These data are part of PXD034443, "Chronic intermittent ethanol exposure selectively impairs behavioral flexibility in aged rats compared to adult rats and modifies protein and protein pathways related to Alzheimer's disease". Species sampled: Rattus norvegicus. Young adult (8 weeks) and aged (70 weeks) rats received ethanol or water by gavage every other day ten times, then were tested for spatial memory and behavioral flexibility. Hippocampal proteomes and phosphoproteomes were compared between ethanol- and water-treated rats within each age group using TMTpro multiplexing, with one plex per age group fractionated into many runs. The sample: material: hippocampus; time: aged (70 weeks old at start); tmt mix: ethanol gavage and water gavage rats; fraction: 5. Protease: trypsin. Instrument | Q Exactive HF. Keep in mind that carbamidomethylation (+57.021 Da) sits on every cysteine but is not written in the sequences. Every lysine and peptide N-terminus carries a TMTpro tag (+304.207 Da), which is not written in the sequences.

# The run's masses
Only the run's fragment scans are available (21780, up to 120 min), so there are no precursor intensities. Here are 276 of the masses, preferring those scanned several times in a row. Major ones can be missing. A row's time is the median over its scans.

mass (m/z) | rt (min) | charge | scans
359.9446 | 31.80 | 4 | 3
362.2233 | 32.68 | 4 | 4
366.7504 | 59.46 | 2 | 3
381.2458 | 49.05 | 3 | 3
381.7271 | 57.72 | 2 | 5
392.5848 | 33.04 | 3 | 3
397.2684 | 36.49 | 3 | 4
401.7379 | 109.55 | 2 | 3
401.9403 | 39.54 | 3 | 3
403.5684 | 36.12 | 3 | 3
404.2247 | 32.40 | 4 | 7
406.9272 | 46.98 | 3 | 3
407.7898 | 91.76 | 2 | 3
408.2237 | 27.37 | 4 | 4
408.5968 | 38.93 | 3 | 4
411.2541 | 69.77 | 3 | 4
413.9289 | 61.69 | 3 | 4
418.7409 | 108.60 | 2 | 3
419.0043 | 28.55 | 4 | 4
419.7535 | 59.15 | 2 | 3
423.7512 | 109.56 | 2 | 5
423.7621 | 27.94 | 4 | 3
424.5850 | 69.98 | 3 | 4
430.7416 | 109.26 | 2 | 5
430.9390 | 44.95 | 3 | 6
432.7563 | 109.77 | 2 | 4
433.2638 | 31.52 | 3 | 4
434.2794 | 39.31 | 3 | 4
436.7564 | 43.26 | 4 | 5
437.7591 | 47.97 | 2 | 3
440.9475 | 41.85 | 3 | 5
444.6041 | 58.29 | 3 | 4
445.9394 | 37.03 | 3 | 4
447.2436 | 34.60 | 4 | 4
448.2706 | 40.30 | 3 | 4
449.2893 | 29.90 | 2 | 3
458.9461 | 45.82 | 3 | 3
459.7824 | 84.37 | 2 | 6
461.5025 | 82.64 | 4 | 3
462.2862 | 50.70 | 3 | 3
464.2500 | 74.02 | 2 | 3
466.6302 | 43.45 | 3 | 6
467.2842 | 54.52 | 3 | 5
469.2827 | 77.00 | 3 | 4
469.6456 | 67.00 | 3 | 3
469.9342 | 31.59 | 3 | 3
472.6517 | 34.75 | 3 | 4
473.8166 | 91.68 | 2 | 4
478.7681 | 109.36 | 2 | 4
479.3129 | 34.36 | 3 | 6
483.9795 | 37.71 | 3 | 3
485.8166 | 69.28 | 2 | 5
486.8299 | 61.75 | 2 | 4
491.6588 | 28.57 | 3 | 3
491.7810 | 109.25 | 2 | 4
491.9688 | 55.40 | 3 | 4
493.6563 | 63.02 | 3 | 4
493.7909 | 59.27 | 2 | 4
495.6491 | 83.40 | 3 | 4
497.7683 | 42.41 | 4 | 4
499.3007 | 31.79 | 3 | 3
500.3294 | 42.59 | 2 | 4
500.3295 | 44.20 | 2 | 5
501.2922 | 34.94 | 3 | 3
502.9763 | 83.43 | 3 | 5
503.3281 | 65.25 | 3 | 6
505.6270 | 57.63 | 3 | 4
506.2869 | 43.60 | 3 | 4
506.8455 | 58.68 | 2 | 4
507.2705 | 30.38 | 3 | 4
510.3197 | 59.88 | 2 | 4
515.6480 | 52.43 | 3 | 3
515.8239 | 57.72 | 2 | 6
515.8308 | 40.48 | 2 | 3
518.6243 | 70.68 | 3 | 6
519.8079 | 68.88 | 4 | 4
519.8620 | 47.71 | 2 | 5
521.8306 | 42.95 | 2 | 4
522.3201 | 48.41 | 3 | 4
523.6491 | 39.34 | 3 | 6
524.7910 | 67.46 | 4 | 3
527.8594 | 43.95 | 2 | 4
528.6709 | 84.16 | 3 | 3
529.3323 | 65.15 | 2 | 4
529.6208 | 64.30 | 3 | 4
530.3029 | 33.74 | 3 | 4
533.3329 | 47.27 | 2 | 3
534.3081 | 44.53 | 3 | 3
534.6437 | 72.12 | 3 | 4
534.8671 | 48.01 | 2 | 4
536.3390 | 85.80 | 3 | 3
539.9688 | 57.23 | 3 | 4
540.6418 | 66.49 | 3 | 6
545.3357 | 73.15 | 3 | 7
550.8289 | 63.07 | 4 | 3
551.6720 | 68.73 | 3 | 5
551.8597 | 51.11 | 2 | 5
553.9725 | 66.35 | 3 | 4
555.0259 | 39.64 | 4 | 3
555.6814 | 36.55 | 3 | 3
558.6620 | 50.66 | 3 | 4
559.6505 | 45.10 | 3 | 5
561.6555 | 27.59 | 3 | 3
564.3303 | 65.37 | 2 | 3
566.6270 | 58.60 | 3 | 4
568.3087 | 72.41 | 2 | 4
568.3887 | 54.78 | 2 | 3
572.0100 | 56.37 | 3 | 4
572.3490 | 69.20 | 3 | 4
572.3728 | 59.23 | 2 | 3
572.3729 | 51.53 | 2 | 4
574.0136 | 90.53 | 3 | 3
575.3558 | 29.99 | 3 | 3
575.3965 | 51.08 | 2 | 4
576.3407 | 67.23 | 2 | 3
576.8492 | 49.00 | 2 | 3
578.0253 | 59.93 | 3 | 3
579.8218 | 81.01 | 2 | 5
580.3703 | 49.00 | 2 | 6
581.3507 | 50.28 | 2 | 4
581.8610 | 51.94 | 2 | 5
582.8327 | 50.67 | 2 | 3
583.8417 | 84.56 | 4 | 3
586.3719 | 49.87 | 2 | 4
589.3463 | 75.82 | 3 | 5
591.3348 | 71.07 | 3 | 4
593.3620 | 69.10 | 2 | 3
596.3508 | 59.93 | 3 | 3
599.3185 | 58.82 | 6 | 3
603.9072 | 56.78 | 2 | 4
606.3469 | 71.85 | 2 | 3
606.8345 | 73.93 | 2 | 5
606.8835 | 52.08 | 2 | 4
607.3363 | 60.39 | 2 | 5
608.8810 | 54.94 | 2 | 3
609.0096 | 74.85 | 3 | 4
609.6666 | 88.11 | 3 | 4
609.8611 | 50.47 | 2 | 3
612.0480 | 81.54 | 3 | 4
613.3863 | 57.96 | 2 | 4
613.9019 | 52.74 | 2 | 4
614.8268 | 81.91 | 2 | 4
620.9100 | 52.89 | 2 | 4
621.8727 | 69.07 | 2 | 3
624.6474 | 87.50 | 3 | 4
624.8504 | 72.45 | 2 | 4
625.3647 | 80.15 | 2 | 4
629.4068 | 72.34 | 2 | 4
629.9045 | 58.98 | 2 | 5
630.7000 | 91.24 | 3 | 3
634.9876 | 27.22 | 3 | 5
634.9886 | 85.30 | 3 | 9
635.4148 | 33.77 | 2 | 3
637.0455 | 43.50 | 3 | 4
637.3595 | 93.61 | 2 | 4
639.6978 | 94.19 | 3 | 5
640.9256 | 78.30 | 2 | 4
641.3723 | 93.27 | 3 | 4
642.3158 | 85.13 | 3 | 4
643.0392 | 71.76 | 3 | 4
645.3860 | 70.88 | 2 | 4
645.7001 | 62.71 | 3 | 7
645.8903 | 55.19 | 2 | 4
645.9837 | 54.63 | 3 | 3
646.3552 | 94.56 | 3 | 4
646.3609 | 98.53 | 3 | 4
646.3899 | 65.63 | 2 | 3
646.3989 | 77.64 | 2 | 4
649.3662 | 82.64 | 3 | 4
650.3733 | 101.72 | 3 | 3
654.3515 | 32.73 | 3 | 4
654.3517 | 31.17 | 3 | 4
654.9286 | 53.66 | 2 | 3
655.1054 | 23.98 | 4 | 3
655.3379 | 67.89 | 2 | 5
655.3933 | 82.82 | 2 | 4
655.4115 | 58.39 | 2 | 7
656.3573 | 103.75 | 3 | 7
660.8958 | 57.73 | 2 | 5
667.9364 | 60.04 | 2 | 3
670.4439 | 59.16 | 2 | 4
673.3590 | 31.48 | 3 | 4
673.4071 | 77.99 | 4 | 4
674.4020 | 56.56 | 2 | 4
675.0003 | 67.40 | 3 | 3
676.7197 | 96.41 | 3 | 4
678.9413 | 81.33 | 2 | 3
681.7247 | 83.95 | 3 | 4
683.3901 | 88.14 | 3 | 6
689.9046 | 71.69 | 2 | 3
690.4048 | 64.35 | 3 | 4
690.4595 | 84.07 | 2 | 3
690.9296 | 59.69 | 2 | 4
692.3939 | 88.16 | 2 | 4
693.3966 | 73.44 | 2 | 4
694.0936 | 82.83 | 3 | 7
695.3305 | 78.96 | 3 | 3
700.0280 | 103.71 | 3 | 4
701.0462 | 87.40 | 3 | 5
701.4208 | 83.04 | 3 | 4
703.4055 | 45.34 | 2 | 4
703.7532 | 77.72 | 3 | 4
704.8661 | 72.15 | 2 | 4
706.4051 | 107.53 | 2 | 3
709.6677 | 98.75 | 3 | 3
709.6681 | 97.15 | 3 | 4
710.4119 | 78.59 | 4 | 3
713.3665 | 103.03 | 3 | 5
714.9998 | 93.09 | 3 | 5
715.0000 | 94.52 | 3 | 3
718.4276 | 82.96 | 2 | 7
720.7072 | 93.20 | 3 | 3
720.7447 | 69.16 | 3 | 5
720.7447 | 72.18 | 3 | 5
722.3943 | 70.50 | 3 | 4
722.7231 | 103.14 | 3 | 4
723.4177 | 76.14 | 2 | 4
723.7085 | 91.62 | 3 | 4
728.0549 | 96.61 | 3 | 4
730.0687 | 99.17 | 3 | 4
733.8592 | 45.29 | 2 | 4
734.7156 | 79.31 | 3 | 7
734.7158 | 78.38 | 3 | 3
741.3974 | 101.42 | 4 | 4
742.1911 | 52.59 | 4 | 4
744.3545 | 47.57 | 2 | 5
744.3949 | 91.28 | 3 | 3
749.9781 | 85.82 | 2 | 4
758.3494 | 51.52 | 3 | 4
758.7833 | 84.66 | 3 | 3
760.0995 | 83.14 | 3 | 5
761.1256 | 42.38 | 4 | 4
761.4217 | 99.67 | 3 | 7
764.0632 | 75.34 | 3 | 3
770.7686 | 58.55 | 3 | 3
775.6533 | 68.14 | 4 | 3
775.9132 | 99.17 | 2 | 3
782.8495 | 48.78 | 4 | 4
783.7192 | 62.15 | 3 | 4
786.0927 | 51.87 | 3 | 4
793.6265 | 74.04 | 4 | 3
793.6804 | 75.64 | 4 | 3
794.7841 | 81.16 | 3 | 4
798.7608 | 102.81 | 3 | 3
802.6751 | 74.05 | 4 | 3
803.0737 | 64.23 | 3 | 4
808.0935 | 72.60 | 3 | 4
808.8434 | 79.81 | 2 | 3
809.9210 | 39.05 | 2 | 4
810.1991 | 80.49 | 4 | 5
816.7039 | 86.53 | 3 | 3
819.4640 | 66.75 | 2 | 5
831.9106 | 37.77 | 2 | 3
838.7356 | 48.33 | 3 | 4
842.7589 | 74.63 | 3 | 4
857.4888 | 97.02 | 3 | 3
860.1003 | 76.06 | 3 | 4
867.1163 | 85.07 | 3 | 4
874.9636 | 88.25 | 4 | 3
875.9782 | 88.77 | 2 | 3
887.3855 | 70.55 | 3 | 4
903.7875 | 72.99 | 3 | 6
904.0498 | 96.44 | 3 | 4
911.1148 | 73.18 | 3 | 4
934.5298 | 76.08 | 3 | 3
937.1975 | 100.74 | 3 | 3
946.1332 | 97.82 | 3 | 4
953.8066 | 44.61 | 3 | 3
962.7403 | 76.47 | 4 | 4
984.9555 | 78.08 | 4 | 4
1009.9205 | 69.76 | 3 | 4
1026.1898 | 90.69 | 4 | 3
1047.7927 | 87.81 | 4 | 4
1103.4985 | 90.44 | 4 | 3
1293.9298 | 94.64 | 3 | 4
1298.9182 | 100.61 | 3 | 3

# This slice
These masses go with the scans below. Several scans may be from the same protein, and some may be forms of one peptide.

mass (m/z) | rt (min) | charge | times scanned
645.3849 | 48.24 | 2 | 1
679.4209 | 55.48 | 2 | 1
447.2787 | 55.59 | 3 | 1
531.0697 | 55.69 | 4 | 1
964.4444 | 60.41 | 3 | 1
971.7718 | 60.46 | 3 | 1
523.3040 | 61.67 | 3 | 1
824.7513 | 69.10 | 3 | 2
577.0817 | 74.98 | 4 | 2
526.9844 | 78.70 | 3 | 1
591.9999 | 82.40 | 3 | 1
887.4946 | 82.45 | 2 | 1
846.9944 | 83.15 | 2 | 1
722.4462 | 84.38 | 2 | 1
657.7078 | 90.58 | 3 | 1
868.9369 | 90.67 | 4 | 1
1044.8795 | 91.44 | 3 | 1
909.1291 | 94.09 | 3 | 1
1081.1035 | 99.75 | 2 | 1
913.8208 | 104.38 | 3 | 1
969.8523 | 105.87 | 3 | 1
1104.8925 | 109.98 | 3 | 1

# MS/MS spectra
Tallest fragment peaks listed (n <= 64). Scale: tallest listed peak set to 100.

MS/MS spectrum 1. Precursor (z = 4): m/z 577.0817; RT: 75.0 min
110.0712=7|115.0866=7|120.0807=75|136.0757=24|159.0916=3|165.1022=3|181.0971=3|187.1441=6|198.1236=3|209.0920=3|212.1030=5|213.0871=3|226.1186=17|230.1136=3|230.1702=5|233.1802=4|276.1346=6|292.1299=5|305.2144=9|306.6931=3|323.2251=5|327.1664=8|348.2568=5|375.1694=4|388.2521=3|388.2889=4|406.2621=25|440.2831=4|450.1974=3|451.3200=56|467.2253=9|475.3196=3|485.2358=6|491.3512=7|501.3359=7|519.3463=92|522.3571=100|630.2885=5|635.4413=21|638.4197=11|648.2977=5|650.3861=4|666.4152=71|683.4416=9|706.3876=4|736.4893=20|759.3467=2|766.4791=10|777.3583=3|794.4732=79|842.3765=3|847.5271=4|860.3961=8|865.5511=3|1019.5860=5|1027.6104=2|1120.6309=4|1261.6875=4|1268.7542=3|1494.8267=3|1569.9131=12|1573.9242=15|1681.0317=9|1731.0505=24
Explained peaks: {"451.3200": "y1 +K", "522.3571": "y2 +A", "635.4413": "y3 +L", "736.4893": "y4 +T", "1027.6104": "y6 +YQ", "406.2621": "b1 +T", "519.3463": "b2 +L", "666.4152": "b3 +F", "794.4732": "b4 +Q", "1019.5860": "b6 +PQ", "1120.6309": "b7 +T", "847.5271": "y5-NH3", "501.3359": "b2-H2O", "491.3512": "a2", "638.4197": "a3", "766.4791": "a4", "198.1236": "internal QP-CO", "212.1030": "internal QT-H2O", "226.1186": "internal QP", "230.1136": "internal QT", "276.1346": "internal FQ", "292.1299": "internal YQ", "327.1664": "internal PQT", "450.1974": "internal GTYQ", "485.2358": "internal PQTGT", "648.2977": "internal PQTGTY", "120.0807": "imm F", "136.0757": "imm Y", "305.2144": "cleaved tag"}
Putative peptide: TLFQPQTGTYQTLAK (secure, 99%)
Source protein: SEC24 homolog C, COPII coat complex component (Sec24c, A0A0G2K626)

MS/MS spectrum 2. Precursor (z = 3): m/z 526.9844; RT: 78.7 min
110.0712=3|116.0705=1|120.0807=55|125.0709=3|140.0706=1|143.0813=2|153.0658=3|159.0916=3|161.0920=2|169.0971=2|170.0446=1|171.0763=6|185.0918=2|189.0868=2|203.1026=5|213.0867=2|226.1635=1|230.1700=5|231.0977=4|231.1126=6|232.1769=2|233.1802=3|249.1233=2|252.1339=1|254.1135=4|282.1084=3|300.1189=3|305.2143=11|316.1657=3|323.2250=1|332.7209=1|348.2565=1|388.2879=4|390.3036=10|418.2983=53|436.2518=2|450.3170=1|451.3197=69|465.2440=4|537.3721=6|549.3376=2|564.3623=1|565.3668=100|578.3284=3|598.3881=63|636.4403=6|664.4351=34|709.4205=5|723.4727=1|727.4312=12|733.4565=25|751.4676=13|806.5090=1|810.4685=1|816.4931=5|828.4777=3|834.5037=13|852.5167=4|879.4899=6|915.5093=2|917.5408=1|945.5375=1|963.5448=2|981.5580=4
Explained peaks: {"451.3197": "y1 +K", "226.1635": "y1(2+)", "598.3881": "y2 +F", "727.4312": "y3 +E", "828.4777": "y4 +T", "915.5093": "y5 +S", "418.2983": "b1 +I", "565.3668": "b2 +F", "664.4351": "b3 +V", "751.4676": "b4 +S", "852.5167": "b5 +T", "981.5580": "b6 +E", "709.4205": "y3-H2O", "810.4685": "y4-H2O", "733.4565": "b4-H2O", "834.5037": "b5-H2O", "963.5448": "b6-H2O", "390.3036": "a1", "537.3721": "a2", "636.4403": "a3", "723.4727": "a4", "161.0920": "internal ST-CO", "171.0763": "internal ST-H2O", "189.0868": "internal ST", "203.1026": "internal TE-CO", "213.0867": "internal TE-H2O", "231.0977": "internal TE", "120.0807": "imm F", "305.2143": "cleaved tag"}
Putative peptide: IFVSTEFK (secure, 99%)
Source protein: Plexin-A2 (Plxna2, D3ZWP6)

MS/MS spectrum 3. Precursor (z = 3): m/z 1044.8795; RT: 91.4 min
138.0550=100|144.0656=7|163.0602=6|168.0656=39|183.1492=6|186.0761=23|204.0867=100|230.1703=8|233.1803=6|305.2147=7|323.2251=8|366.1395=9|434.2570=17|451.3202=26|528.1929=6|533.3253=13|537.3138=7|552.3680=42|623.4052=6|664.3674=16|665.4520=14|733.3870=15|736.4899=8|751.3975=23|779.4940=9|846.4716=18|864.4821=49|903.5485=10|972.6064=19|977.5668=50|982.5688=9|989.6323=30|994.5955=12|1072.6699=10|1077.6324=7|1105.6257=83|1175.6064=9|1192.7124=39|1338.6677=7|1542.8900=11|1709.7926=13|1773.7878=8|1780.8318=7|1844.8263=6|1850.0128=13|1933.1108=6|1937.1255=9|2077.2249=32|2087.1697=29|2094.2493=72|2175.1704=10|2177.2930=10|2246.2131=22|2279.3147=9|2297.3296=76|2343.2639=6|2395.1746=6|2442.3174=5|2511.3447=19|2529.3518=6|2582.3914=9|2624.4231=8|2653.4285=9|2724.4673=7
Explained peaks: {"451.3202": "y1 +K", "552.3680": "y2 +T", "665.4520": "y3 +I", "779.4940": "y4 +N", "989.6323": "y6 +PL", "434.2570": "b1 +E", "533.3253": "b2 +V", "664.3674": "b3 +M", "751.3975": "b4 +S", "864.4821": "b5 +L", "977.5668": "b6 +L", "1105.6257": "b7 +Q", "1542.8900": "b11", "972.6064": "y6-NH3", "733.3870": "b4-H2O", "846.4716": "b5-H2O", "1077.6324": "a7", "138.0550": "ox HexNAc fragment", "144.0656": "ox HexNAc fragment", "168.0656": "ox HexNAc-2H2O", "186.0761": "ox HexNAc-H2O", "204.0867": "ox HexNAc", "366.1395": "ox HexHexNAc", "528.1929": "ox Hex2HexNAc", "2094.2493": "Y0", "2297.3296": "Y1", "305.2147": "cleaved tag"}
Putative peptide: EVMSLLQPLNITK, glycosylated (about 1038 Da of glycan, composition uncertain) (probable, 90%)
Source protein: Carboxypeptidase Q (Cpq, Q6IRK9)

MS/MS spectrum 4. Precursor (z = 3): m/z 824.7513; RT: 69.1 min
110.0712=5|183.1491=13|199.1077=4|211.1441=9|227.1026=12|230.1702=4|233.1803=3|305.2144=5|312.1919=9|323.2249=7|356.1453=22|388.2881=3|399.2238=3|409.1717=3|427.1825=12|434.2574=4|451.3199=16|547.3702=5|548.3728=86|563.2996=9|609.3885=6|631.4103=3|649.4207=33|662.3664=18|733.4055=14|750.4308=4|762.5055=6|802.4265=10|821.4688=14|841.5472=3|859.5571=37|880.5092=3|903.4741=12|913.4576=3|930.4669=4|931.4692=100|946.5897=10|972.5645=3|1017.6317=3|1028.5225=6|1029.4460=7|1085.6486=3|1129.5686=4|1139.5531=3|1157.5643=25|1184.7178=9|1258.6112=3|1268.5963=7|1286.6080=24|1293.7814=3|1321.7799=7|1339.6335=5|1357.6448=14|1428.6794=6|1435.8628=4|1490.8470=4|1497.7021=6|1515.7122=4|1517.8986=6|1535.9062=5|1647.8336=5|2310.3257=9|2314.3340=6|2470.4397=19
Explained peaks: {"451.3199": "y1 +K", "548.3728": "y2 +P", "649.4207": "y3 +T", "762.5055": "y4 +I", "859.5571": "y5 +P", "946.5897": "y6 +S", "1017.6317": "y7 +A", "434.2574": "b1 +E", "563.2996": "b2 +E", "662.3664": "b3 +V", "733.4055": "b4 +A", "1029.4460": "b6 +S[+79.9663]E", "631.4103": "y3-H2O", "841.5472": "y5-H2O", "802.4265": "b5-H3PO4", "931.4692": "b6-H3PO4", "1028.5225": "b7-H3PO4", "1157.5643": "b8-H3PO4", "1286.6080": "b9-H3PO4", "1357.6448": "b10-H3PO4", "1428.6794": "b11-H3PO4", "1515.7122": "b12-H3PO4", "183.1491": "internal PI-CO", "199.1077": "internal TP", "211.1441": "internal PI", "227.1026": "internal EP", "312.1919": "internal PIT", "356.1453": "internal EPE", "399.2238": "internal SPIT", "427.1825": "internal PEEA", "305.2144": "cleaved tag"}
Putative peptide: EEVAS[+79.9663]EPEEAASPITPK (secure, 98%)
Source protein: Nucleolar protein 56 (Nop56, F7FCF9)

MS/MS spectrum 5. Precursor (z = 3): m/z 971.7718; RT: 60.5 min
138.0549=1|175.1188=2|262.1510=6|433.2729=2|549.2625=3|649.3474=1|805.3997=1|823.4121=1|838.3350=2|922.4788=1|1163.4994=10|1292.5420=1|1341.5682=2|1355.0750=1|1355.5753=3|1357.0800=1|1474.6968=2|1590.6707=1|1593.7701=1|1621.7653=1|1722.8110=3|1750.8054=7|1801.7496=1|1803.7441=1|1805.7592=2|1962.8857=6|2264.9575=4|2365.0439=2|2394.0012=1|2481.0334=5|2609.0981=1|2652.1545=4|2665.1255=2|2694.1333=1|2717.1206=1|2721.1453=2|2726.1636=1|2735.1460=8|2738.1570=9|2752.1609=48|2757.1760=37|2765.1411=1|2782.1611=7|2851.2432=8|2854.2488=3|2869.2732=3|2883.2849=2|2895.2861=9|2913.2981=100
Explained peaks: none
Putative peptide: unknown

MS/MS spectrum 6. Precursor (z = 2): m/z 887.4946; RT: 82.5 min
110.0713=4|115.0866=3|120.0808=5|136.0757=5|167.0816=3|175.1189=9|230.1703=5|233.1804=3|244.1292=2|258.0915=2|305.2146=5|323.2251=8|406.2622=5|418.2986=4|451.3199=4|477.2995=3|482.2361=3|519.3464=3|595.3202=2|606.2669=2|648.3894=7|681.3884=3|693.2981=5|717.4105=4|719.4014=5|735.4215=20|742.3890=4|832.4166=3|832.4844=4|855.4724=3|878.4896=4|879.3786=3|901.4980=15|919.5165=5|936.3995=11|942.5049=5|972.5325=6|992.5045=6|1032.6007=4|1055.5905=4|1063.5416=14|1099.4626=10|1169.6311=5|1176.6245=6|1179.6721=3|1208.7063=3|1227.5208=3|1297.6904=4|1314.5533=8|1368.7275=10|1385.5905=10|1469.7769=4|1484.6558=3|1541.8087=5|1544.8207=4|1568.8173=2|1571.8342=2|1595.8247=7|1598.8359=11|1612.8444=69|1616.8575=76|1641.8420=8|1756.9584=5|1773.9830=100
Explained peaks: {"175.1189": "y1 +R", "482.2361": "y4 +GSY", "595.3202": "y5 +L", "742.3890": "y6 +F", "855.4724": "y7 +I", "942.5049": "y8 +S", "1055.5905": "y9 +L", "1169.6311": "y10 +N", "1297.6904": "y11 +Q", "1368.7275": "y12 +A", "406.2622": "b1 +T", "477.2995": "b2 +A", "719.4014": "b4 +QN", "832.4844": "b5 +L", "919.5165": "b6 +S", "1032.6007": "b7 +I", "1179.6721": "b8 +F", "901.4980": "b6-H2O", "878.4896": "parent-H2O(2+)", "1773.9830": "parent", "120.0808": "imm F", "136.0757": "imm Y", "305.2146": "cleaved tag"}
Putative peptide: TAQNLSIFLGSYR (secure, 99%)
Source protein: Diaphanous-related formin 2 (Diaph2, A0A8I5ZUN2)

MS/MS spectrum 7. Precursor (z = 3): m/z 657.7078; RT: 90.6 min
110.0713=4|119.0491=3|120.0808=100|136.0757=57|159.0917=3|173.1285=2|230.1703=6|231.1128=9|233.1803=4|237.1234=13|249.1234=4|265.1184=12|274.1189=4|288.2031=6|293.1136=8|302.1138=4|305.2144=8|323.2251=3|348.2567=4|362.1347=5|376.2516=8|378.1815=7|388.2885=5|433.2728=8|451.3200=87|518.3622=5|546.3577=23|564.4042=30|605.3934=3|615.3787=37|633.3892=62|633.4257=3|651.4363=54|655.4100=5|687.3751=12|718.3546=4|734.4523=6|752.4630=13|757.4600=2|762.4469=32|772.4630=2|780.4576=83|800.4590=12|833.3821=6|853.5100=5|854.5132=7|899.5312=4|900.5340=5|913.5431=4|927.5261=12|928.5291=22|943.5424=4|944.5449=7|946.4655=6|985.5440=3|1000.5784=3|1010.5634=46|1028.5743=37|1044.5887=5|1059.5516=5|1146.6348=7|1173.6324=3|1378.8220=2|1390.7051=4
Explained peaks: {"451.3200": "y1 +K", "564.4042": "y2 +L", "651.4363": "y3 +S", "943.5424": "y5 +YE", "1044.5887": "y6 +T", "376.2516": "b1 +A", "433.2728": "b2 +G", "546.3577": "b3 +L", "633.3892": "b4 +S", "780.4576": "b5 +F", "927.5261": "b6 +F", "1028.5743": "b7 +T", "633.4257": "y3-H2O", "615.3787": "b4-H2O", "762.4469": "b5-H2O", "1010.5634": "b7-H2O", "1173.6324": "b8-H2O", "348.2567": "a1", "518.3622": "a3", "605.3934": "a4", "752.4630": "a5", "899.5312": "a6", "1000.5784": "a7", "231.1128": "internal FT-H2O", "237.1234": "internal TY-CO", "249.1234": "internal FT", "265.1184": "internal TY", "293.1136": "internal YE", "120.0808": "imm F", "136.0757": "imm Y", "305.2144": "cleaved tag"}
Putative peptide: AGLSFFTYESLK (secure, 99%)
Source protein: Mitochondrial coenzyme A transporter SLC25A42 (Slc25a42, P0C546)

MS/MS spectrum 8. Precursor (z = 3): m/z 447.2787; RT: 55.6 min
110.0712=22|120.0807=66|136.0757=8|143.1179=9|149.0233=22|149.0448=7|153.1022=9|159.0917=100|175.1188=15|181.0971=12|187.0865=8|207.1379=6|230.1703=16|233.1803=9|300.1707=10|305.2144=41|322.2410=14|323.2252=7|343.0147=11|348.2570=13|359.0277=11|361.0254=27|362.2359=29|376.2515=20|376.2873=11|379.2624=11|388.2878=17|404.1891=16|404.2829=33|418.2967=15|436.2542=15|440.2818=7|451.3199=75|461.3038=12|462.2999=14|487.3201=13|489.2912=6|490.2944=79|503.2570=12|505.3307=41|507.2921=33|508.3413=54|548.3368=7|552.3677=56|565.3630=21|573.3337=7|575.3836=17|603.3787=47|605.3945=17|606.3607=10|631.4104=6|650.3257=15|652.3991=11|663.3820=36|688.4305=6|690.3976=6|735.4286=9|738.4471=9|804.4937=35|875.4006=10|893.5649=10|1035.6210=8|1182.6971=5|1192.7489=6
Explained peaks: {"451.3199": "y1 +K", "508.3413": "y2 +G", "605.3945": "y3 +P", "688.4305": "y4 +T[-18.0106]", "404.2829": "b1 +V", "505.3307": "b2 +T", "652.3991": "b3 +F", "487.3201": "b2-H2O", "376.2873": "a1", "120.0807": "imm F", "305.2144": "cleaved tag"}
Putative peptide: VTFT[-18.0106]PGK (probable, 90%)
Source protein: AFG3 like matrix AAA peptidase subunit 2 (Afg3l2, F1LN92)

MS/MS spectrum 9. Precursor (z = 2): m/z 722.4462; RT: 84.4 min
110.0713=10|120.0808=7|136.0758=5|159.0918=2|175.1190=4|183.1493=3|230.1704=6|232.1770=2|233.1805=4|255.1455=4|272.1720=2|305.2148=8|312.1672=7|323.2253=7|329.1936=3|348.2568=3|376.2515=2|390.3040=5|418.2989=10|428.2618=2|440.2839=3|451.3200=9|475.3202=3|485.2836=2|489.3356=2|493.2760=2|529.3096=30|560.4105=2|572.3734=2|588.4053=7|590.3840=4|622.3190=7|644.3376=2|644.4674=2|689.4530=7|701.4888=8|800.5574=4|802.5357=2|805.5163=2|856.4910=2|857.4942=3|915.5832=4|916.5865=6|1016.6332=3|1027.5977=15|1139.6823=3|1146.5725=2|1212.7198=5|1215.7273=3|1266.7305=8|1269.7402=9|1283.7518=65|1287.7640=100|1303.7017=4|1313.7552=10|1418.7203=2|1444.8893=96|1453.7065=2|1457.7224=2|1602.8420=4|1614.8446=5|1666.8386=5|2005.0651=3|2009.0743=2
Explained peaks: {"175.1190": "y1 +R", "272.1720": "y2 +P", "329.1936": "y3 +G", "428.2618": "y4 +V", "529.3096": "y5 +T", "644.3376": "y6 +D", "856.4910": "y8 +LV", "418.2989": "b1 +L", "475.3202": "b2 +G", "588.4053": "b3 +L", "701.4888": "b4 +L", "800.5574": "b5 +V", "915.5832": "b6 +D", "1016.6332": "b7 +T", "255.1455": "y2-NH3", "312.1672": "y3-NH3", "390.3040": "a1", "560.4105": "a3", "305.2148": "cleaved tag"}
Putative peptide: LGLLVDTVGPR (secure, 99%)
Source protein: Carboxypeptidase Q (Cpq, Q6IRK9)

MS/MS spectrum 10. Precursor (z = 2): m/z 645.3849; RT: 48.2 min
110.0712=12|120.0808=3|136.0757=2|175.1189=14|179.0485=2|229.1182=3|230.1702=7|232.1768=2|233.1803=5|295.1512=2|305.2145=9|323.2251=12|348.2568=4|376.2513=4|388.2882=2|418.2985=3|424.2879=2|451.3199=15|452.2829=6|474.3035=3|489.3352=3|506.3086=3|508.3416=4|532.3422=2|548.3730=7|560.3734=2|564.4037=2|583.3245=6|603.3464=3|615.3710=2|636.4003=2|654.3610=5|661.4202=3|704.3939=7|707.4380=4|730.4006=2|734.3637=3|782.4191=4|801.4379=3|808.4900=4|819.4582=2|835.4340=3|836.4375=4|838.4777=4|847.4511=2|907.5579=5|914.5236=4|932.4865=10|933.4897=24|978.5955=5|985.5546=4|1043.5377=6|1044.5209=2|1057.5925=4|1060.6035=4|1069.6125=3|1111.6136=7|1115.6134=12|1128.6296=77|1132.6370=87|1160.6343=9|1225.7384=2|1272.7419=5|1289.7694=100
Explained peaks: {"175.1189": "y1 +R", "730.4006": "y6", "801.4379": "y7 +A", "914.5236": "y8 +L", "376.2513": "b1 +A", "489.3352": "b2 +L", "560.3734": "b3 +A", "661.4202": "b4 +T", "808.4900": "b5 +F", "907.5579": "b6 +V", "978.5955": "b7 +A", "295.1512": "y2-NH3", "348.2568": "a1", "1289.7694": "parent", "110.0712": "imm H", "120.0808": "imm F", "305.2145": "cleaved tag"}
Putative peptide: ALATFVAHR (probable, 90%)
Source protein: Guanylate cyclase 2D (Gucy2d, P51839)

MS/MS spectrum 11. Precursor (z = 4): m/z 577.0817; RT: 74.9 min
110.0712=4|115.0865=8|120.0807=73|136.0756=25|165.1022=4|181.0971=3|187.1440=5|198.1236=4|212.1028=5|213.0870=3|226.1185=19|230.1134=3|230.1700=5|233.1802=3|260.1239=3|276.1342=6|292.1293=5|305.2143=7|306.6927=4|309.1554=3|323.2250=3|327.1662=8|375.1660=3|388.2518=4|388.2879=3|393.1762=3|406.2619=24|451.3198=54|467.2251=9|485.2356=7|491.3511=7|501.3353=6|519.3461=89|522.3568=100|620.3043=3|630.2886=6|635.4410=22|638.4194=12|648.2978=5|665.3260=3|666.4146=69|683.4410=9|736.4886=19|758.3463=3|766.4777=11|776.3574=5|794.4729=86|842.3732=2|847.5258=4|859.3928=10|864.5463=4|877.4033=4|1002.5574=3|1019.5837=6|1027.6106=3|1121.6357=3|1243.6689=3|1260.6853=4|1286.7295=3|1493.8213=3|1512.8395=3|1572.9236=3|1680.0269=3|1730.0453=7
Same precursor as scan 1 and at about the same time. Shared peaks include scan 1's b3, b4, b6, y1, y2, y3, y4 and y6.
Explained peaks: {"451.3198": "y1 +K", "522.3568": "y2 +A", "635.4410": "y3 +L", "736.4886": "y4 +T", "864.5463": "y5 +Q", "1027.6106": "y6 +Y", "1286.7295": "y9 +TGT", "406.2619": "b1 +T", "519.3461": "b2 +L", "666.4146": "b3 +F", "794.4729": "b4 +Q", "1019.5837": "b6 +PQ", "847.5258": "y5-NH3", "1493.8213": "y11-H2O", "501.3353": "b2-H2O", "1002.5574": "b6-NH3", "1260.6853": "b9-H2O", "491.3511": "a2", "638.4194": "a3", "766.4777": "a4", "198.1236": "internal QP-CO", "212.1028": "internal QT-H2O", "226.1185": "internal QP", "230.1134": "internal QT", "260.1239": "internal TGT", "276.1342": "internal FQ", "292.1293": "internal YQ", "309.1554": "internal PQT-H2O", "327.1662": "internal PQT", "375.1660": "internal TYQ-H2O", "393.1762": "internal TYQ", "485.2356": "internal PQTGT", "648.2978": "internal PQTGTY", "120.0807": "imm F", "136.0756": "imm Y", "305.2143": "cleaved tag"}
Putative peptide: TLFQPQTGTYQTLAK (secure, 99%)
Source protein: SEC24 homolog C, COPII coat complex component (Sec24c, A0A0G2K626)

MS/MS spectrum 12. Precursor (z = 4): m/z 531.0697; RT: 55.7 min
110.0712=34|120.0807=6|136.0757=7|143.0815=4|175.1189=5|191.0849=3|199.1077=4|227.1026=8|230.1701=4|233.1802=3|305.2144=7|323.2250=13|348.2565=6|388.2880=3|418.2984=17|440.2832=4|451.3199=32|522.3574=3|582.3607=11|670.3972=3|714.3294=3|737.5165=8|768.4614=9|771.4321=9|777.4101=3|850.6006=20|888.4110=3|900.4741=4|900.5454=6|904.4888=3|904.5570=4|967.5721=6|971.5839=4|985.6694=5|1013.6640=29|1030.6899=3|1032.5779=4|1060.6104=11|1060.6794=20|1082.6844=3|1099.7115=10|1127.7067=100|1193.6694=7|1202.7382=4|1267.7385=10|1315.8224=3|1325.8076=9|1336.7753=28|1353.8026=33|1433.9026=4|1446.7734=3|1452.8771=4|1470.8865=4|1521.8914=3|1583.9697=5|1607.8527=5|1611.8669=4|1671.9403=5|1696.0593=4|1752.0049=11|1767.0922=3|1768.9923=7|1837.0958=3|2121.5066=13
Explained peaks: {"451.3199": "y1 +K", "582.3607": "y2 +M", "768.4614": "y4 +VS", "737.5165": "b1 +K", "850.6006": "b2 +L", "1013.6640": "b3 +Y", "1127.7067": "b4 +N", "1353.8026": "b6 +PE", "1452.8771": "b7 +V", "1336.7753": "b6-NH3", "1521.8914": "b8-H2O", "985.6694": "a3", "1099.7115": "a4", "1325.8076": "a6", "199.1077": "internal PE-CO", "227.1026": "internal PE", "136.0757": "imm Y", "305.2144": "cleaved tag"}
Putative peptide: KLYNPEVSMK (secure, 99%)
Source protein: Diaphanous-related formin 2 (Diaph2, A0A8I5ZUN2)

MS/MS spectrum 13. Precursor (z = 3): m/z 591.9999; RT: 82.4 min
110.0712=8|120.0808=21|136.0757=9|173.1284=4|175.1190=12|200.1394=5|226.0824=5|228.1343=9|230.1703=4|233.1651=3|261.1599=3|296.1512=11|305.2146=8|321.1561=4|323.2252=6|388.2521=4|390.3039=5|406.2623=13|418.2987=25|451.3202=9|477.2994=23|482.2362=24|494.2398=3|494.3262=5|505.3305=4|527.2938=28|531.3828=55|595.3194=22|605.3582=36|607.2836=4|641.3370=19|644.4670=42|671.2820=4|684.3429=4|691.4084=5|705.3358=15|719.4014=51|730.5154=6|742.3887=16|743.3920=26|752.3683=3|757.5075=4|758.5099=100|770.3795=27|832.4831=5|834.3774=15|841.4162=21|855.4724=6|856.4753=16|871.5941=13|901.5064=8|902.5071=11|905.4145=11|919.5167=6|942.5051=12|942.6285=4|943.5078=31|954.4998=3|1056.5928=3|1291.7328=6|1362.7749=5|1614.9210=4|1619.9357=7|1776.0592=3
Same neutral mass as scan 6, at another charge and at about the same time. The peaks in common include scan 6's b5, b6, y1, y4, y5, y6, y7 and y8.
Explained peaks: {"175.1190": "y1 +R", "482.2362": "y4 +GSY", "595.3194": "y5 +L", "742.3887": "y6 +F", "855.4724": "y7 +I", "942.5051": "y8 +S", "406.2623": "b1 +T", "477.2994": "b2 +A", "605.3582": "b3 +Q", "719.4014": "b4 +N", "832.4831": "b5 +L", "919.5167": "b6 +S", "321.1561": "y2-NH3", "901.5064": "b6-H2O", "691.4084": "a4", "120.0808": "imm F", "136.0757": "imm Y", "305.2146": "cleaved tag"}
Putative peptide: TAQNLSIFLGSYR (secure, 99%)
Source protein: Diaphanous-related formin 2 (Diaph2, A0A8I5ZUN2)

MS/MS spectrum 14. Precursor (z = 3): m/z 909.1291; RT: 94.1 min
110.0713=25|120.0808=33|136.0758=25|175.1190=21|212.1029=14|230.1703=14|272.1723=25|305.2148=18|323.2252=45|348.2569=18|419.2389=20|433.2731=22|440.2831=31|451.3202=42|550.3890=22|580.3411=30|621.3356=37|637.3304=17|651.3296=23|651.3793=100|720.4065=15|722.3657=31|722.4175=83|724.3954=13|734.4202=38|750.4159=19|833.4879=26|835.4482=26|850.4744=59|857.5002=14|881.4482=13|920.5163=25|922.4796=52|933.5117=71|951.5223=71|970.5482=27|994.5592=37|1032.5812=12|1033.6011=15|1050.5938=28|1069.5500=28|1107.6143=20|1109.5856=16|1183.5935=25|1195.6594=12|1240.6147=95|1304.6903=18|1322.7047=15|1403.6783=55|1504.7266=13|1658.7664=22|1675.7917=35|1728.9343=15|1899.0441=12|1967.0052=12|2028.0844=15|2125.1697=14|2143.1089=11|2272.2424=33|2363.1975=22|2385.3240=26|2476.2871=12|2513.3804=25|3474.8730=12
Explained peaks: {"175.1190": "y1 +R", "272.1723": "y2 +P", "419.2389": "y3 +F", "651.3296": "y5 +TM", "722.3657": "y6 +A", "835.4482": "y7 +L", "922.4796": "y8 +S", "1069.5500": "y9 +F", "1183.5935": "y10 +N", "1240.6147": "y11 +G", "1403.6783": "y12 +Y", "1504.7266": "y13 +T", "1675.7917": "y15 +GN", "433.2731": "b1 +Q", "580.3411": "b2 +F", "651.3793": "b3 +A", "722.4175": "b4 +A", "850.4744": "b5 +Q", "951.5223": "b6 +T", "1050.5938": "b7 +V", "1107.6143": "b8 +G", "1322.7047": "b10 +NT", "1658.7664": "y15-NH3", "933.5117": "b6-H2O", "1032.5812": "b7-H2O", "1304.6903": "b10-H2O", "120.0808": "imm F", "136.0758": "imm Y", "305.2148": "cleaved tag"}
Putative peptide: QFAAQTVGNTYGNFSLATMFPR (secure, 99%)
Source protein: UBX domain-containing protein 4 (Ubxn4, Q5HZY0)

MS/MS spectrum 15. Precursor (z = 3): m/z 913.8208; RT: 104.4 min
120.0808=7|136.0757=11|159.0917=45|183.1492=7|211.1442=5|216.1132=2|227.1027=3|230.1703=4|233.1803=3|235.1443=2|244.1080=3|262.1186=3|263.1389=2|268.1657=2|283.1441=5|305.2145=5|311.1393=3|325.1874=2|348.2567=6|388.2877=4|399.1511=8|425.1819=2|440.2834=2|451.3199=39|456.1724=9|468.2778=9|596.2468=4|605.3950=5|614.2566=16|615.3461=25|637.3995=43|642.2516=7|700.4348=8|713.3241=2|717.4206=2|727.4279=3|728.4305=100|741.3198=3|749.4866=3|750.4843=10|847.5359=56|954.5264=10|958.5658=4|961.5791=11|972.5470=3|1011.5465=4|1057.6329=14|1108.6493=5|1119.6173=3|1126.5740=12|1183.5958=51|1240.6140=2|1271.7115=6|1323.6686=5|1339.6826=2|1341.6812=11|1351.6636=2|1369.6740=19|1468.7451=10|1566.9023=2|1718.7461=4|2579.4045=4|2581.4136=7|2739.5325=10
Explained peaks: {"451.3199": "y1 +K", "637.3995": "y2 +W", "750.4843": "y3 +L", "847.5359": "y4 +P", "961.5791": "y5 +N", "1108.6493": "y6 +F", "1271.7115": "y7 +Y", "468.2778": "b1 +Y", "615.3461": "b2 +F", "728.4305": "b3 +I", "954.5264": "b5 +PE", "1011.5465": "b6 +G", "1126.5740": "b7 +D", "1183.5958": "b8 +G", "1369.6740": "b9 +W", "1468.7451": "b10 +V", "1351.6636": "b9-H2O", "440.2834": "a1", "700.4348": "a3", "1341.6812": "a9", "183.1492": "internal IP-CO", "211.1442": "internal IP", "216.1132": "internal GW-CO", "227.1027": "internal PE", "235.1443": "internal VY-CO", "244.1080": "internal GW", "262.1186": "internal FN", "263.1389": "internal VY", "283.1441": "internal YF-CO", "311.1393": "internal YF", "325.1874": "internal NPL", "399.1511": "internal PEGD", "425.1819": "internal YFN", "456.1724": "internal PEGDG", "642.2516": "internal PEGDGW", "120.0808": "imm F", "136.0757": "imm Y", "159.0917": "imm W", "305.2145": "cleaved tag"}
Putative peptide: YFIPEGDGWVYFNPLWK (secure, 99%)
Source protein: Oxysterol-binding protein (Osbpl10, F1LWM8)

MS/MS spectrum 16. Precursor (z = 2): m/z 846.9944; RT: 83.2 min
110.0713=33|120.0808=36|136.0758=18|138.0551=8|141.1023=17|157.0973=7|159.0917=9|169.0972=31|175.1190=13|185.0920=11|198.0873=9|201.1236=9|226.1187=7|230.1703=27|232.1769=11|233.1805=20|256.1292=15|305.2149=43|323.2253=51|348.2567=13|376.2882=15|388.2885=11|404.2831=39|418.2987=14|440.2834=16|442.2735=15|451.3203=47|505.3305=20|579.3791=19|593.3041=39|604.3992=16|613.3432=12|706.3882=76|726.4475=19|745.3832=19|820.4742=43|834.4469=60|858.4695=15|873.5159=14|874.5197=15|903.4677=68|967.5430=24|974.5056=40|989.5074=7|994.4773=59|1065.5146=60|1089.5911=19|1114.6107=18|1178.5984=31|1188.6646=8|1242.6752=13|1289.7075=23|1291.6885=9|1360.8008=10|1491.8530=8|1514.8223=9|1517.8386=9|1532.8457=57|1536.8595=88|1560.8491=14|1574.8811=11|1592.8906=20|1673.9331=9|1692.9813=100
Explained peaks: {"451.3203": "y1 +K", "579.3791": "y2 +Q", "726.4475": "y3 +F", "873.5159": "y4 +F", "1089.5911": "y6 +TD", "1188.6646": "y7 +V", "1289.7075": "y8 +T", "404.2831": "b1 +V", "505.3305": "b2 +T", "604.3992": "b3 +V", "820.4742": "b5 +TD", "967.5430": "b6 +F", "1114.6107": "b7 +F", "1242.6752": "b8 +Q", "376.2882": "a1", "1692.9813": "parent", "120.0808": "imm F", "305.2149": "cleaved tag", "874.5197": "y4 13C"}
Putative peptide: VTVTDFFQK (secure, 99%)
Source protein: Rhophilin-2 (Rhpn2, D4A8N7)

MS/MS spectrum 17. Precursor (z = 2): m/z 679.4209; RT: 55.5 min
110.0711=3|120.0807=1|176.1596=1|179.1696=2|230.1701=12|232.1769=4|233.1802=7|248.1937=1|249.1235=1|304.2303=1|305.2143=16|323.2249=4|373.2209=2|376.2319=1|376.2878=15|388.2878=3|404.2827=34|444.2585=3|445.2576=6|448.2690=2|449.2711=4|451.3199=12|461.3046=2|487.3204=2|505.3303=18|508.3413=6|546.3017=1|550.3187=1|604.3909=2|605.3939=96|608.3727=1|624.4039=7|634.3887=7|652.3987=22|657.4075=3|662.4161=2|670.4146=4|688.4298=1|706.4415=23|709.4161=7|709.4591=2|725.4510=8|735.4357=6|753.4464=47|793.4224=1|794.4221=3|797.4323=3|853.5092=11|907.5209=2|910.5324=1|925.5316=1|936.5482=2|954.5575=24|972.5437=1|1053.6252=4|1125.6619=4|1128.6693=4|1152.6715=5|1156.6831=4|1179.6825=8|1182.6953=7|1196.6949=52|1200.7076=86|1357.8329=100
Compared with scan 8, the neutral mass is about 18.01 Da heavier. The peaks in common include that scan's b1, b2, b3, y1, y2 and y3. Moved by the same mass: that scan's y4 to 706.4415.
Explained peaks: {"451.3199": "y1 +K", "508.3413": "y2 +G", "605.3939": "y3 +P", "706.4415": "y4 +T", "853.5092": "y5 +F", "954.5575": "y6 +T", "404.2827": "b1 +V", "505.3303": "b2 +T", "652.3987": "b3 +F", "753.4464": "b4 +T", "907.5209": "b6 +PG", "688.4298": "y4-H2O", "936.5482": "y6-H2O", "487.3204": "b2-H2O", "634.3887": "b3-H2O", "735.4357": "b4-H2O", "376.2878": "a1", "624.4039": "a3", "725.4510": "a4", "670.4146": "parent-H2O(2+)", "1357.8329": "parent", "249.1235": "internal TF", "120.0807": "imm F", "305.2143": "cleaved tag"}
Putative peptide: VTFTPGK (secure, 99%)
Source protein: AFG3 like matrix AAA peptidase subunit 2 (Afg3l2, F1LN92)

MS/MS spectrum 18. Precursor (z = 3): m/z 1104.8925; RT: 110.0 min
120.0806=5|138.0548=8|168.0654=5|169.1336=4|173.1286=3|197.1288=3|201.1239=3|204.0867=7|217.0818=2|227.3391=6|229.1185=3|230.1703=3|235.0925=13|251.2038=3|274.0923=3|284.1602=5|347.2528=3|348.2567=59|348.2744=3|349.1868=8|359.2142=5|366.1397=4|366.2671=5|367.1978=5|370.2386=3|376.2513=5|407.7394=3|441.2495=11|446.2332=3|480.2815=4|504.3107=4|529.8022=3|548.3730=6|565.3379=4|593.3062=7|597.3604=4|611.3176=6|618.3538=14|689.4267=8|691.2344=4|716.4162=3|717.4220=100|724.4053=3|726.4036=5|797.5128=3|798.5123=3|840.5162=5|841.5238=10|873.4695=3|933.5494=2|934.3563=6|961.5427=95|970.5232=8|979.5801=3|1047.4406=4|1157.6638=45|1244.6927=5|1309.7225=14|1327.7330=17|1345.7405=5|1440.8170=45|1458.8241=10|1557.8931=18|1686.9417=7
Explained peaks: {"235.0925": "y2 +TD", "376.2513": "b1 +A", "504.3107": "b2 +Q", "618.3538": "b3 +N", "717.4220": "b4 +V", "961.5427": "b6 +PF", "1157.6638": "b8 +PV", "1244.6927": "b9 +S", "1345.7405": "b10 +T", "1458.8241": "b11 +L", "1557.8931": "b12 +V", "1686.9417": "b13 +E", "217.0818": "y2-H2O", "1327.7330": "b10-H2O", "1440.8170": "b11-H2O", "348.2567": "a1", "689.4267": "a4", "933.5494": "a6", "169.1336": "internal VP-CO", "173.1286": "internal VT-CO", "197.1288": "internal VP", "201.1239": "internal VT", "229.1185": "internal VE", "284.1602": "internal PVS", "441.2495": "internal VPFP", "597.3604": "internal PVSTLV", "120.0806": "imm F"}
Putative peptide: AQNVPFPVSTLVEFVIAATDCTGQEVTD (probable, 90%)
Source protein: Alpha-2-HS-glycoprotein (Ahsg, P24090)

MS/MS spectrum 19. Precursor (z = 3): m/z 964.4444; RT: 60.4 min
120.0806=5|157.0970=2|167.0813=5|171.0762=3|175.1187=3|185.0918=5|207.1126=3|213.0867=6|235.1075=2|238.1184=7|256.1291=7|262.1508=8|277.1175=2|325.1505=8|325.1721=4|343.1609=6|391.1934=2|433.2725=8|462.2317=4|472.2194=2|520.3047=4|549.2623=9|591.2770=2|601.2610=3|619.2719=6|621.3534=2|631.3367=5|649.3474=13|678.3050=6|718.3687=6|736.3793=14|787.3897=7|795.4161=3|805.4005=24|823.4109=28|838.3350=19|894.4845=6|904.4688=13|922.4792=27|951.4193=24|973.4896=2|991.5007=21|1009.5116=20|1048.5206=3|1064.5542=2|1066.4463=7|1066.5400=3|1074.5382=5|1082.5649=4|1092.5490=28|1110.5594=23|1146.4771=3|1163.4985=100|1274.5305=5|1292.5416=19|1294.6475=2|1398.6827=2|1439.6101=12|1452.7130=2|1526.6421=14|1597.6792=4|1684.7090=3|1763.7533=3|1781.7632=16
Explained peaks: {"175.1187": "y1 +R", "262.1508": "y2 +S", "391.1934": "y3 +E", "462.2317": "y4 +A", "549.2623": "y5 +S", "678.3050": "y6 +E", "838.3350": "y7 +C", "951.4193": "y8 +I", "1066.4463": "y9 +D", "1163.4985": "y10 +P", "1292.5416": "y11 +E", "1439.6101": "y12 +F", "1526.6421": "y13 +S", "1597.6792": "y14 +A", "1684.7090": "y15 +S", "1781.7632": "y16 +P", "433.2725": "b1 +Q", "520.3047": "b2 +S", "649.3474": "b3 +E", "736.3793": "b4 +S", "823.4109": "b5 +S", "922.4792": "b6 +V", "1009.5116": "b7 +S", "1110.5594": "b8 +T", "1294.6475": "b10 +PS", "1452.7130": "b12 +AS", "1146.4771": "y10-NH3", "1274.5305": "y11-H2O", "1763.7533": "y16-H2O", "631.3367": "b3-H2O", "718.3687": "b4-H2O", "805.4005": "b5-H2O", "904.4688": "b6-H2O", "991.5007": "b7-H2O", "1092.5490": "b8-H2O", "621.3534": "a3", "795.4161": "a5", "894.4845": "a6", "1082.5649": "a8", "157.0970": "internal PS-CO", "167.0813": "internal PS-H2O", "185.0918": "internal PS", "207.1126": "internal SF-CO", "213.0867": "internal PD", "235.1075": "internal SF", "238.1184": "internal PSA-H2O", "256.1291": "internal PSA", "277.1175": "internal FE", "343.1609": "internal PSAS", "619.2719": "internal PSASFE", "120.0806": "imm F"}
Putative peptide: QSESSVSTPSASFEPDICESAESR (secure, 99%)
Source protein: UBX domain-containing protein 4 (Ubxn4, Q5HZY0)

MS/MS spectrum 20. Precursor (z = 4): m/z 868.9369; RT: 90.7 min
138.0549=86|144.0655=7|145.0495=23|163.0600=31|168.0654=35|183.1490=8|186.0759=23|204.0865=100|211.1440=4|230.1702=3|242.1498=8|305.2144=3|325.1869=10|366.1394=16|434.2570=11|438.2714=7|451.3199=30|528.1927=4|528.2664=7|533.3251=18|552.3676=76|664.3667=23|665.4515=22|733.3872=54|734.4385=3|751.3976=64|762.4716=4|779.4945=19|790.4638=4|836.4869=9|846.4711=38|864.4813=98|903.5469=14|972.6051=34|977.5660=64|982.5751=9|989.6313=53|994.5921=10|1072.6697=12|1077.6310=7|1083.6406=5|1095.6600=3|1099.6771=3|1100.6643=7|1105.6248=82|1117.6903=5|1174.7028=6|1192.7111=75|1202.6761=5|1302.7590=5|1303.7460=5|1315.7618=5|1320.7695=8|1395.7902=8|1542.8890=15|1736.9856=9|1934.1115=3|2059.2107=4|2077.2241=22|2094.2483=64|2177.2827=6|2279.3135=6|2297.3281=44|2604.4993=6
Explained peaks: {"451.3199": "y1 +K", "552.3676": "y2 +T", "665.4515": "y3 +I", "779.4945": "y4 +N", "989.6313": "y6 +PL", "1117.6903": "y7 +Q", "434.2570": "b1 +E", "533.3251": "b2 +V", "664.3667": "b3 +M", "751.3976": "b4 +S", "864.4813": "b5 +L", "977.5660": "b6 +L", "1105.6248": "b7 +Q", "1202.6761": "b8 +P", "1315.7618": "b9 +L", "1542.8890": "b11 +NI", "762.4716": "y4-NH3", "972.6051": "y6-NH3", "1099.6771": "y7-H2O", "1100.6643": "y7-NH3", "733.3872": "b4-H2O", "846.4711": "b5-H2O", "836.4869": "a5", "1077.6310": "a7", "138.0549": "ox HexNAc fragment", "144.0655": "ox HexNAc fragment", "168.0654": "ox HexNAc-2H2O", "186.0759": "ox HexNAc-H2O", "204.0865": "ox HexNAc", "366.1394": "ox HexHexNAc", "528.1927": "ox Hex2HexNAc", "2094.2483": "Y0", "2297.3281": "Y1", "183.1490": "internal PL-CO", "211.1440": "internal PL", "242.1498": "internal LQ", "325.1869": "internal PLN", "438.2714": "internal PLNI", "305.2144": "cleaved tag"}
Putative peptide: EVMSLLQPLN[+1378.4757]ITK (probable, 90%)
Source protein: Carboxypeptidase Q (Cpq, Q6IRK9)

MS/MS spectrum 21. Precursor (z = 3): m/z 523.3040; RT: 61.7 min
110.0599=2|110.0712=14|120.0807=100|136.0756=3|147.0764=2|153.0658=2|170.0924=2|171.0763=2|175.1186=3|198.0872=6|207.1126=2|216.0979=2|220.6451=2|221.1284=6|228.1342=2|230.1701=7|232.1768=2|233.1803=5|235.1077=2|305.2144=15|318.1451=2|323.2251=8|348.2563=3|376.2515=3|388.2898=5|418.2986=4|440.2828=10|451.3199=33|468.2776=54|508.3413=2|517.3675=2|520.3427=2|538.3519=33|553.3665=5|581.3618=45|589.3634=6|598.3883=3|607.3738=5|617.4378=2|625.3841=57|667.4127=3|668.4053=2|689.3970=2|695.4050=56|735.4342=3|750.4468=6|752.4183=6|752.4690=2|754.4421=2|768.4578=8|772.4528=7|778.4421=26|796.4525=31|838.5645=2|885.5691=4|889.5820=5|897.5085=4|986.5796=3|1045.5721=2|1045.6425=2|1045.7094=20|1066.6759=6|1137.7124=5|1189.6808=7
Explained peaks: {"451.3199": "y1 +K", "538.3519": "y2 +S", "625.3841": "y3 +S", "772.4528": "y4 +F", "468.2776": "b1 +Y", "581.3618": "b2 +L", "695.4050": "b3 +N", "796.4525": "b4 +T", "520.3427": "y2-H2O", "607.3738": "y3-H2O", "754.4421": "y4-H2O", "778.4421": "b4-H2O", "440.2828": "a1", "553.3665": "a2", "667.4127": "a3", "768.4578": "a4", "198.0872": "internal NT-H2O", "207.1126": "internal FS-CO", "216.0979": "internal NT", "228.1342": "internal LN", "235.1077": "internal FS", "120.0807": "imm F", "136.0756": "imm Y", "305.2144": "cleaved tag"}
Putative peptide: YLNTFSSK (secure, 99%)
Source protein: Coronin (Coro1c, A6J220)

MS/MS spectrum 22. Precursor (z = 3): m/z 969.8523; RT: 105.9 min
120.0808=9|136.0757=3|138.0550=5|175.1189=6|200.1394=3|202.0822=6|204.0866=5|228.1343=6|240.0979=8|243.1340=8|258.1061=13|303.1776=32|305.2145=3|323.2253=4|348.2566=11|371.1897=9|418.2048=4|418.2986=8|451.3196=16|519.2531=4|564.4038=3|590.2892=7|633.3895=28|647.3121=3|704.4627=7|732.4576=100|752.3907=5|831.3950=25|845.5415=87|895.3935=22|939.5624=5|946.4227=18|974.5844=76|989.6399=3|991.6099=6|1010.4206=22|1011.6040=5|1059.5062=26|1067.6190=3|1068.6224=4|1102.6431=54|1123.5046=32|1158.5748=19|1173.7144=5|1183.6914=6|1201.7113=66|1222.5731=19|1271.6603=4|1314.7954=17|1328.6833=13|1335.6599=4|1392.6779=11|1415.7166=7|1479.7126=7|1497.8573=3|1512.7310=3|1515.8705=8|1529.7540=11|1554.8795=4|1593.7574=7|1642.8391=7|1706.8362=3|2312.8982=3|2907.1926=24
Explained peaks: {"175.1189": "y1 +R", "303.1776": "y2 +Q", "418.2048": "y3 +D", "519.2531": "y4 +T", "590.2892": "y5 +A", "895.3935": "y8 +GTM[+15.9949]", "1010.4206": "y9 +D", "1123.5046": "y10 +I", "1222.5731": "y11 +V", "1335.6599": "y12 +L", "1392.6779": "y13 +G", "1479.7126": "y14 +S", "1593.7574": "y15 +N", "1706.8362": "y16 +L", "418.2986": "b1 +L", "633.3895": "b3 +TN", "732.4576": "b4 +V", "845.5415": "b5 +L", "974.5844": "b6 +E", "1102.6431": "b7 +Q", "1201.7113": "b8 +V", "1314.7954": "b9 +L", "1515.8705": "b11 +NS", "831.3950": "y8-CH4SO", "946.4227": "y9-CH4SO", "1059.5062": "y10-CH4SO", "1158.5748": "y11-CH4SO", "1271.6603": "y12-CH4SO", "1328.6833": "y13-CH4SO", "1415.7166": "y14-CH4SO", "1529.7540": "y15-CH4SO", "1642.8391": "y16-CH4SO", "1183.6914": "b8-H2O", "1497.8573": "b11-H2O", "1554.8795": "b12-H2O", "704.4627": "a4", "1173.7144": "a8", "200.1394": "internal QV-CO", "202.0822": "internal NS", "228.1343": "internal QV", "240.0979": "internal EQ-H2O", "243.1340": "internal LE", "258.1061": "internal EQ", "371.1897": "internal LEQ", "305.2145": "cleaved tag"}
Putative peptide: LTNVLEQVLNSGLVIDGTM[+15.9949]ATDQR (secure, 99%)
Source protein: D-2-hydroxyglutarate dehydrogenase, mitochondrial (D2hgdh, P84850)

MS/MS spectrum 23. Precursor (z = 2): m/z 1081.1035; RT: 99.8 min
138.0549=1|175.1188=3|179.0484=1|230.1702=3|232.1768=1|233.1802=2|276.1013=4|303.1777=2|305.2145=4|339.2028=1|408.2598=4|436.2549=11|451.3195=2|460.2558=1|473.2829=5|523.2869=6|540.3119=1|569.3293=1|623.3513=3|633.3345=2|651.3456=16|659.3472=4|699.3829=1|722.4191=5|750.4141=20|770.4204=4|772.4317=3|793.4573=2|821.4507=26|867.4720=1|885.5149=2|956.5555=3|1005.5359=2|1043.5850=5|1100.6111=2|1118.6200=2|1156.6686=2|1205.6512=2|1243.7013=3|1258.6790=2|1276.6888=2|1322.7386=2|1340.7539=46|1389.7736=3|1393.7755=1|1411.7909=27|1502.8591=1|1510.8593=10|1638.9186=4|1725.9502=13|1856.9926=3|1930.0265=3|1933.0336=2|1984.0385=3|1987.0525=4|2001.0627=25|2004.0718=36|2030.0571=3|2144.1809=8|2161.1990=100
Explained peaks: {"175.1188": "y1 +R", "303.1777": "y3 +GA", "473.2829": "y5 +AV", "659.3472": "y7 +GE", "772.4317": "y8 +I", "885.5149": "y9 +L", "956.5555": "y10 +A", "1043.5850": "y11 +S", "1156.6686": "y12 +L", "1243.7013": "y13 +S", "1340.7539": "y14 +P", "1411.7909": "y15 +A", "1510.8593": "y16 +V", "1638.9186": "y17 +Q", "1725.9502": "y18 +S", "436.2549": "b1 +M", "523.2869": "b2 +S", "651.3456": "b3 +Q", "750.4141": "b4 +V", "821.4507": "b5 +A", "1005.5359": "b7 +PS", "1118.6200": "b8 +L", "1205.6512": "b9 +S", "1276.6888": "b10 +A", "1389.7736": "b11 +L", "1502.8591": "b12 +I", "1322.7386": "y14-H2O", "1393.7755": "y15-H2O", "633.3345": "b3-H2O", "1100.6111": "b8-H2O", "1258.6790": "b10-H2O", "408.2598": "a1", "623.3513": "a3", "722.4191": "a4", "793.4573": "a5", "2161.1990": "parent", "569.3293": "internal PSLSAL", "305.2145": "cleaved tag"}
Putative peptide: MSQVAPSLSALIGEAVGAR (secure, 99%)
Source protein: Nucleolar protein 56 (Nop56, F7FCF9)

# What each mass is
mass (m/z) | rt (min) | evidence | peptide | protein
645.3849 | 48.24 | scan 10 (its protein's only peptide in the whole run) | ALATFVAHR | Gucy2d (rests on one peptide)
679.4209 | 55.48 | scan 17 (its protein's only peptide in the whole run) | VTFTPGK | Afg3l2 (rests on one peptide)
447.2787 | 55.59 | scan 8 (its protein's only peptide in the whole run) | VTFT[-18.0106]PGK | Afg3l2 (rests on one peptide)
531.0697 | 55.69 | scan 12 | KLYNPEVSMK | Diaph2
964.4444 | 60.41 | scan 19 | QSESSVSTPSASFEPDICESAESR | Ubxn4
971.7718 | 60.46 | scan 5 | unassigned | -
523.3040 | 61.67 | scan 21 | YLNTFSSK | Coro1c
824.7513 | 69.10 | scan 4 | EEVAS[+79.9663]EPEEAASPITPK | Nop56
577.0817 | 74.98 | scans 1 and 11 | TLFQPQTGTYQTLAK | Sec24c
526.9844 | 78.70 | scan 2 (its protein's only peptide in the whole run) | IFVSTEFK | Plxna2 (rests on one peptide)
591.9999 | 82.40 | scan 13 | TAQNLSIFLGSYR | Diaph2
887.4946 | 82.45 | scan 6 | TAQNLSIFLGSYR | Diaph2
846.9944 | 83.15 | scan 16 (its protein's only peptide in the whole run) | VTVTDFFQK | Rhpn2 (rests on one peptide)
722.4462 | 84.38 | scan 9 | LGLLVDTVGPR | Cpq
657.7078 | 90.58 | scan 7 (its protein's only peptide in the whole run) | AGLSFFTYESLK | Slc25a42 (rests on one peptide)
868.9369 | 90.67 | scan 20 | EVMSLLQPLN[+1378.4757]ITK | Cpq
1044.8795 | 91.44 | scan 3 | EVMSLLQPLNITK carrying about 1038 Da of N-glycan of unsettled composition | Cpq
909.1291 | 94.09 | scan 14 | QFAAQTVGNTYGNFSLATMFPR | Ubxn4
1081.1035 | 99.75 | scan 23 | MSQVAPSLSALIGEAVGAR | Nop56
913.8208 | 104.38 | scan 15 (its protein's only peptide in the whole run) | YFIPEGDGWVYFNPLWK | Osbpl10 (rests on one peptide)
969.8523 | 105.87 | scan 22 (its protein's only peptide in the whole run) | LTNVLEQVLNSGLVIDGTM[+15.9949]ATDQR | D2hgdh (rests on one peptide)
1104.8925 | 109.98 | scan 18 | AQNVPFPVSTLVEFVIAATDCTGQEVTD | Ahsg

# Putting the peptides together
- Scans 3, 9 and 20: 2 peptides of Carboxypeptidase Q (Cpq, Q6IRK9). These scans cover residues 67-77 and 387-399 of its 472 residues.
- Scans 4 and 23: 2 peptides of Nucleolar protein 56 (Nop56, F7FCF9). These scans cover residues 289-307 and 539-555 of its 588 residues.
- Scans 6, 12 and 13: 2 peptides of Diaphanous-related formin 2 (Diaph2, A0A8I5ZUN2). These scans cover residues 630-639 and 713-725 of its 1101 residues.
- Scans 14 and 19: 2 peptides of UBX domain-containing protein 4 (Ubxn4, Q5HZY0). These scans cover residues 126-149 and 345-366 of its 506 residues.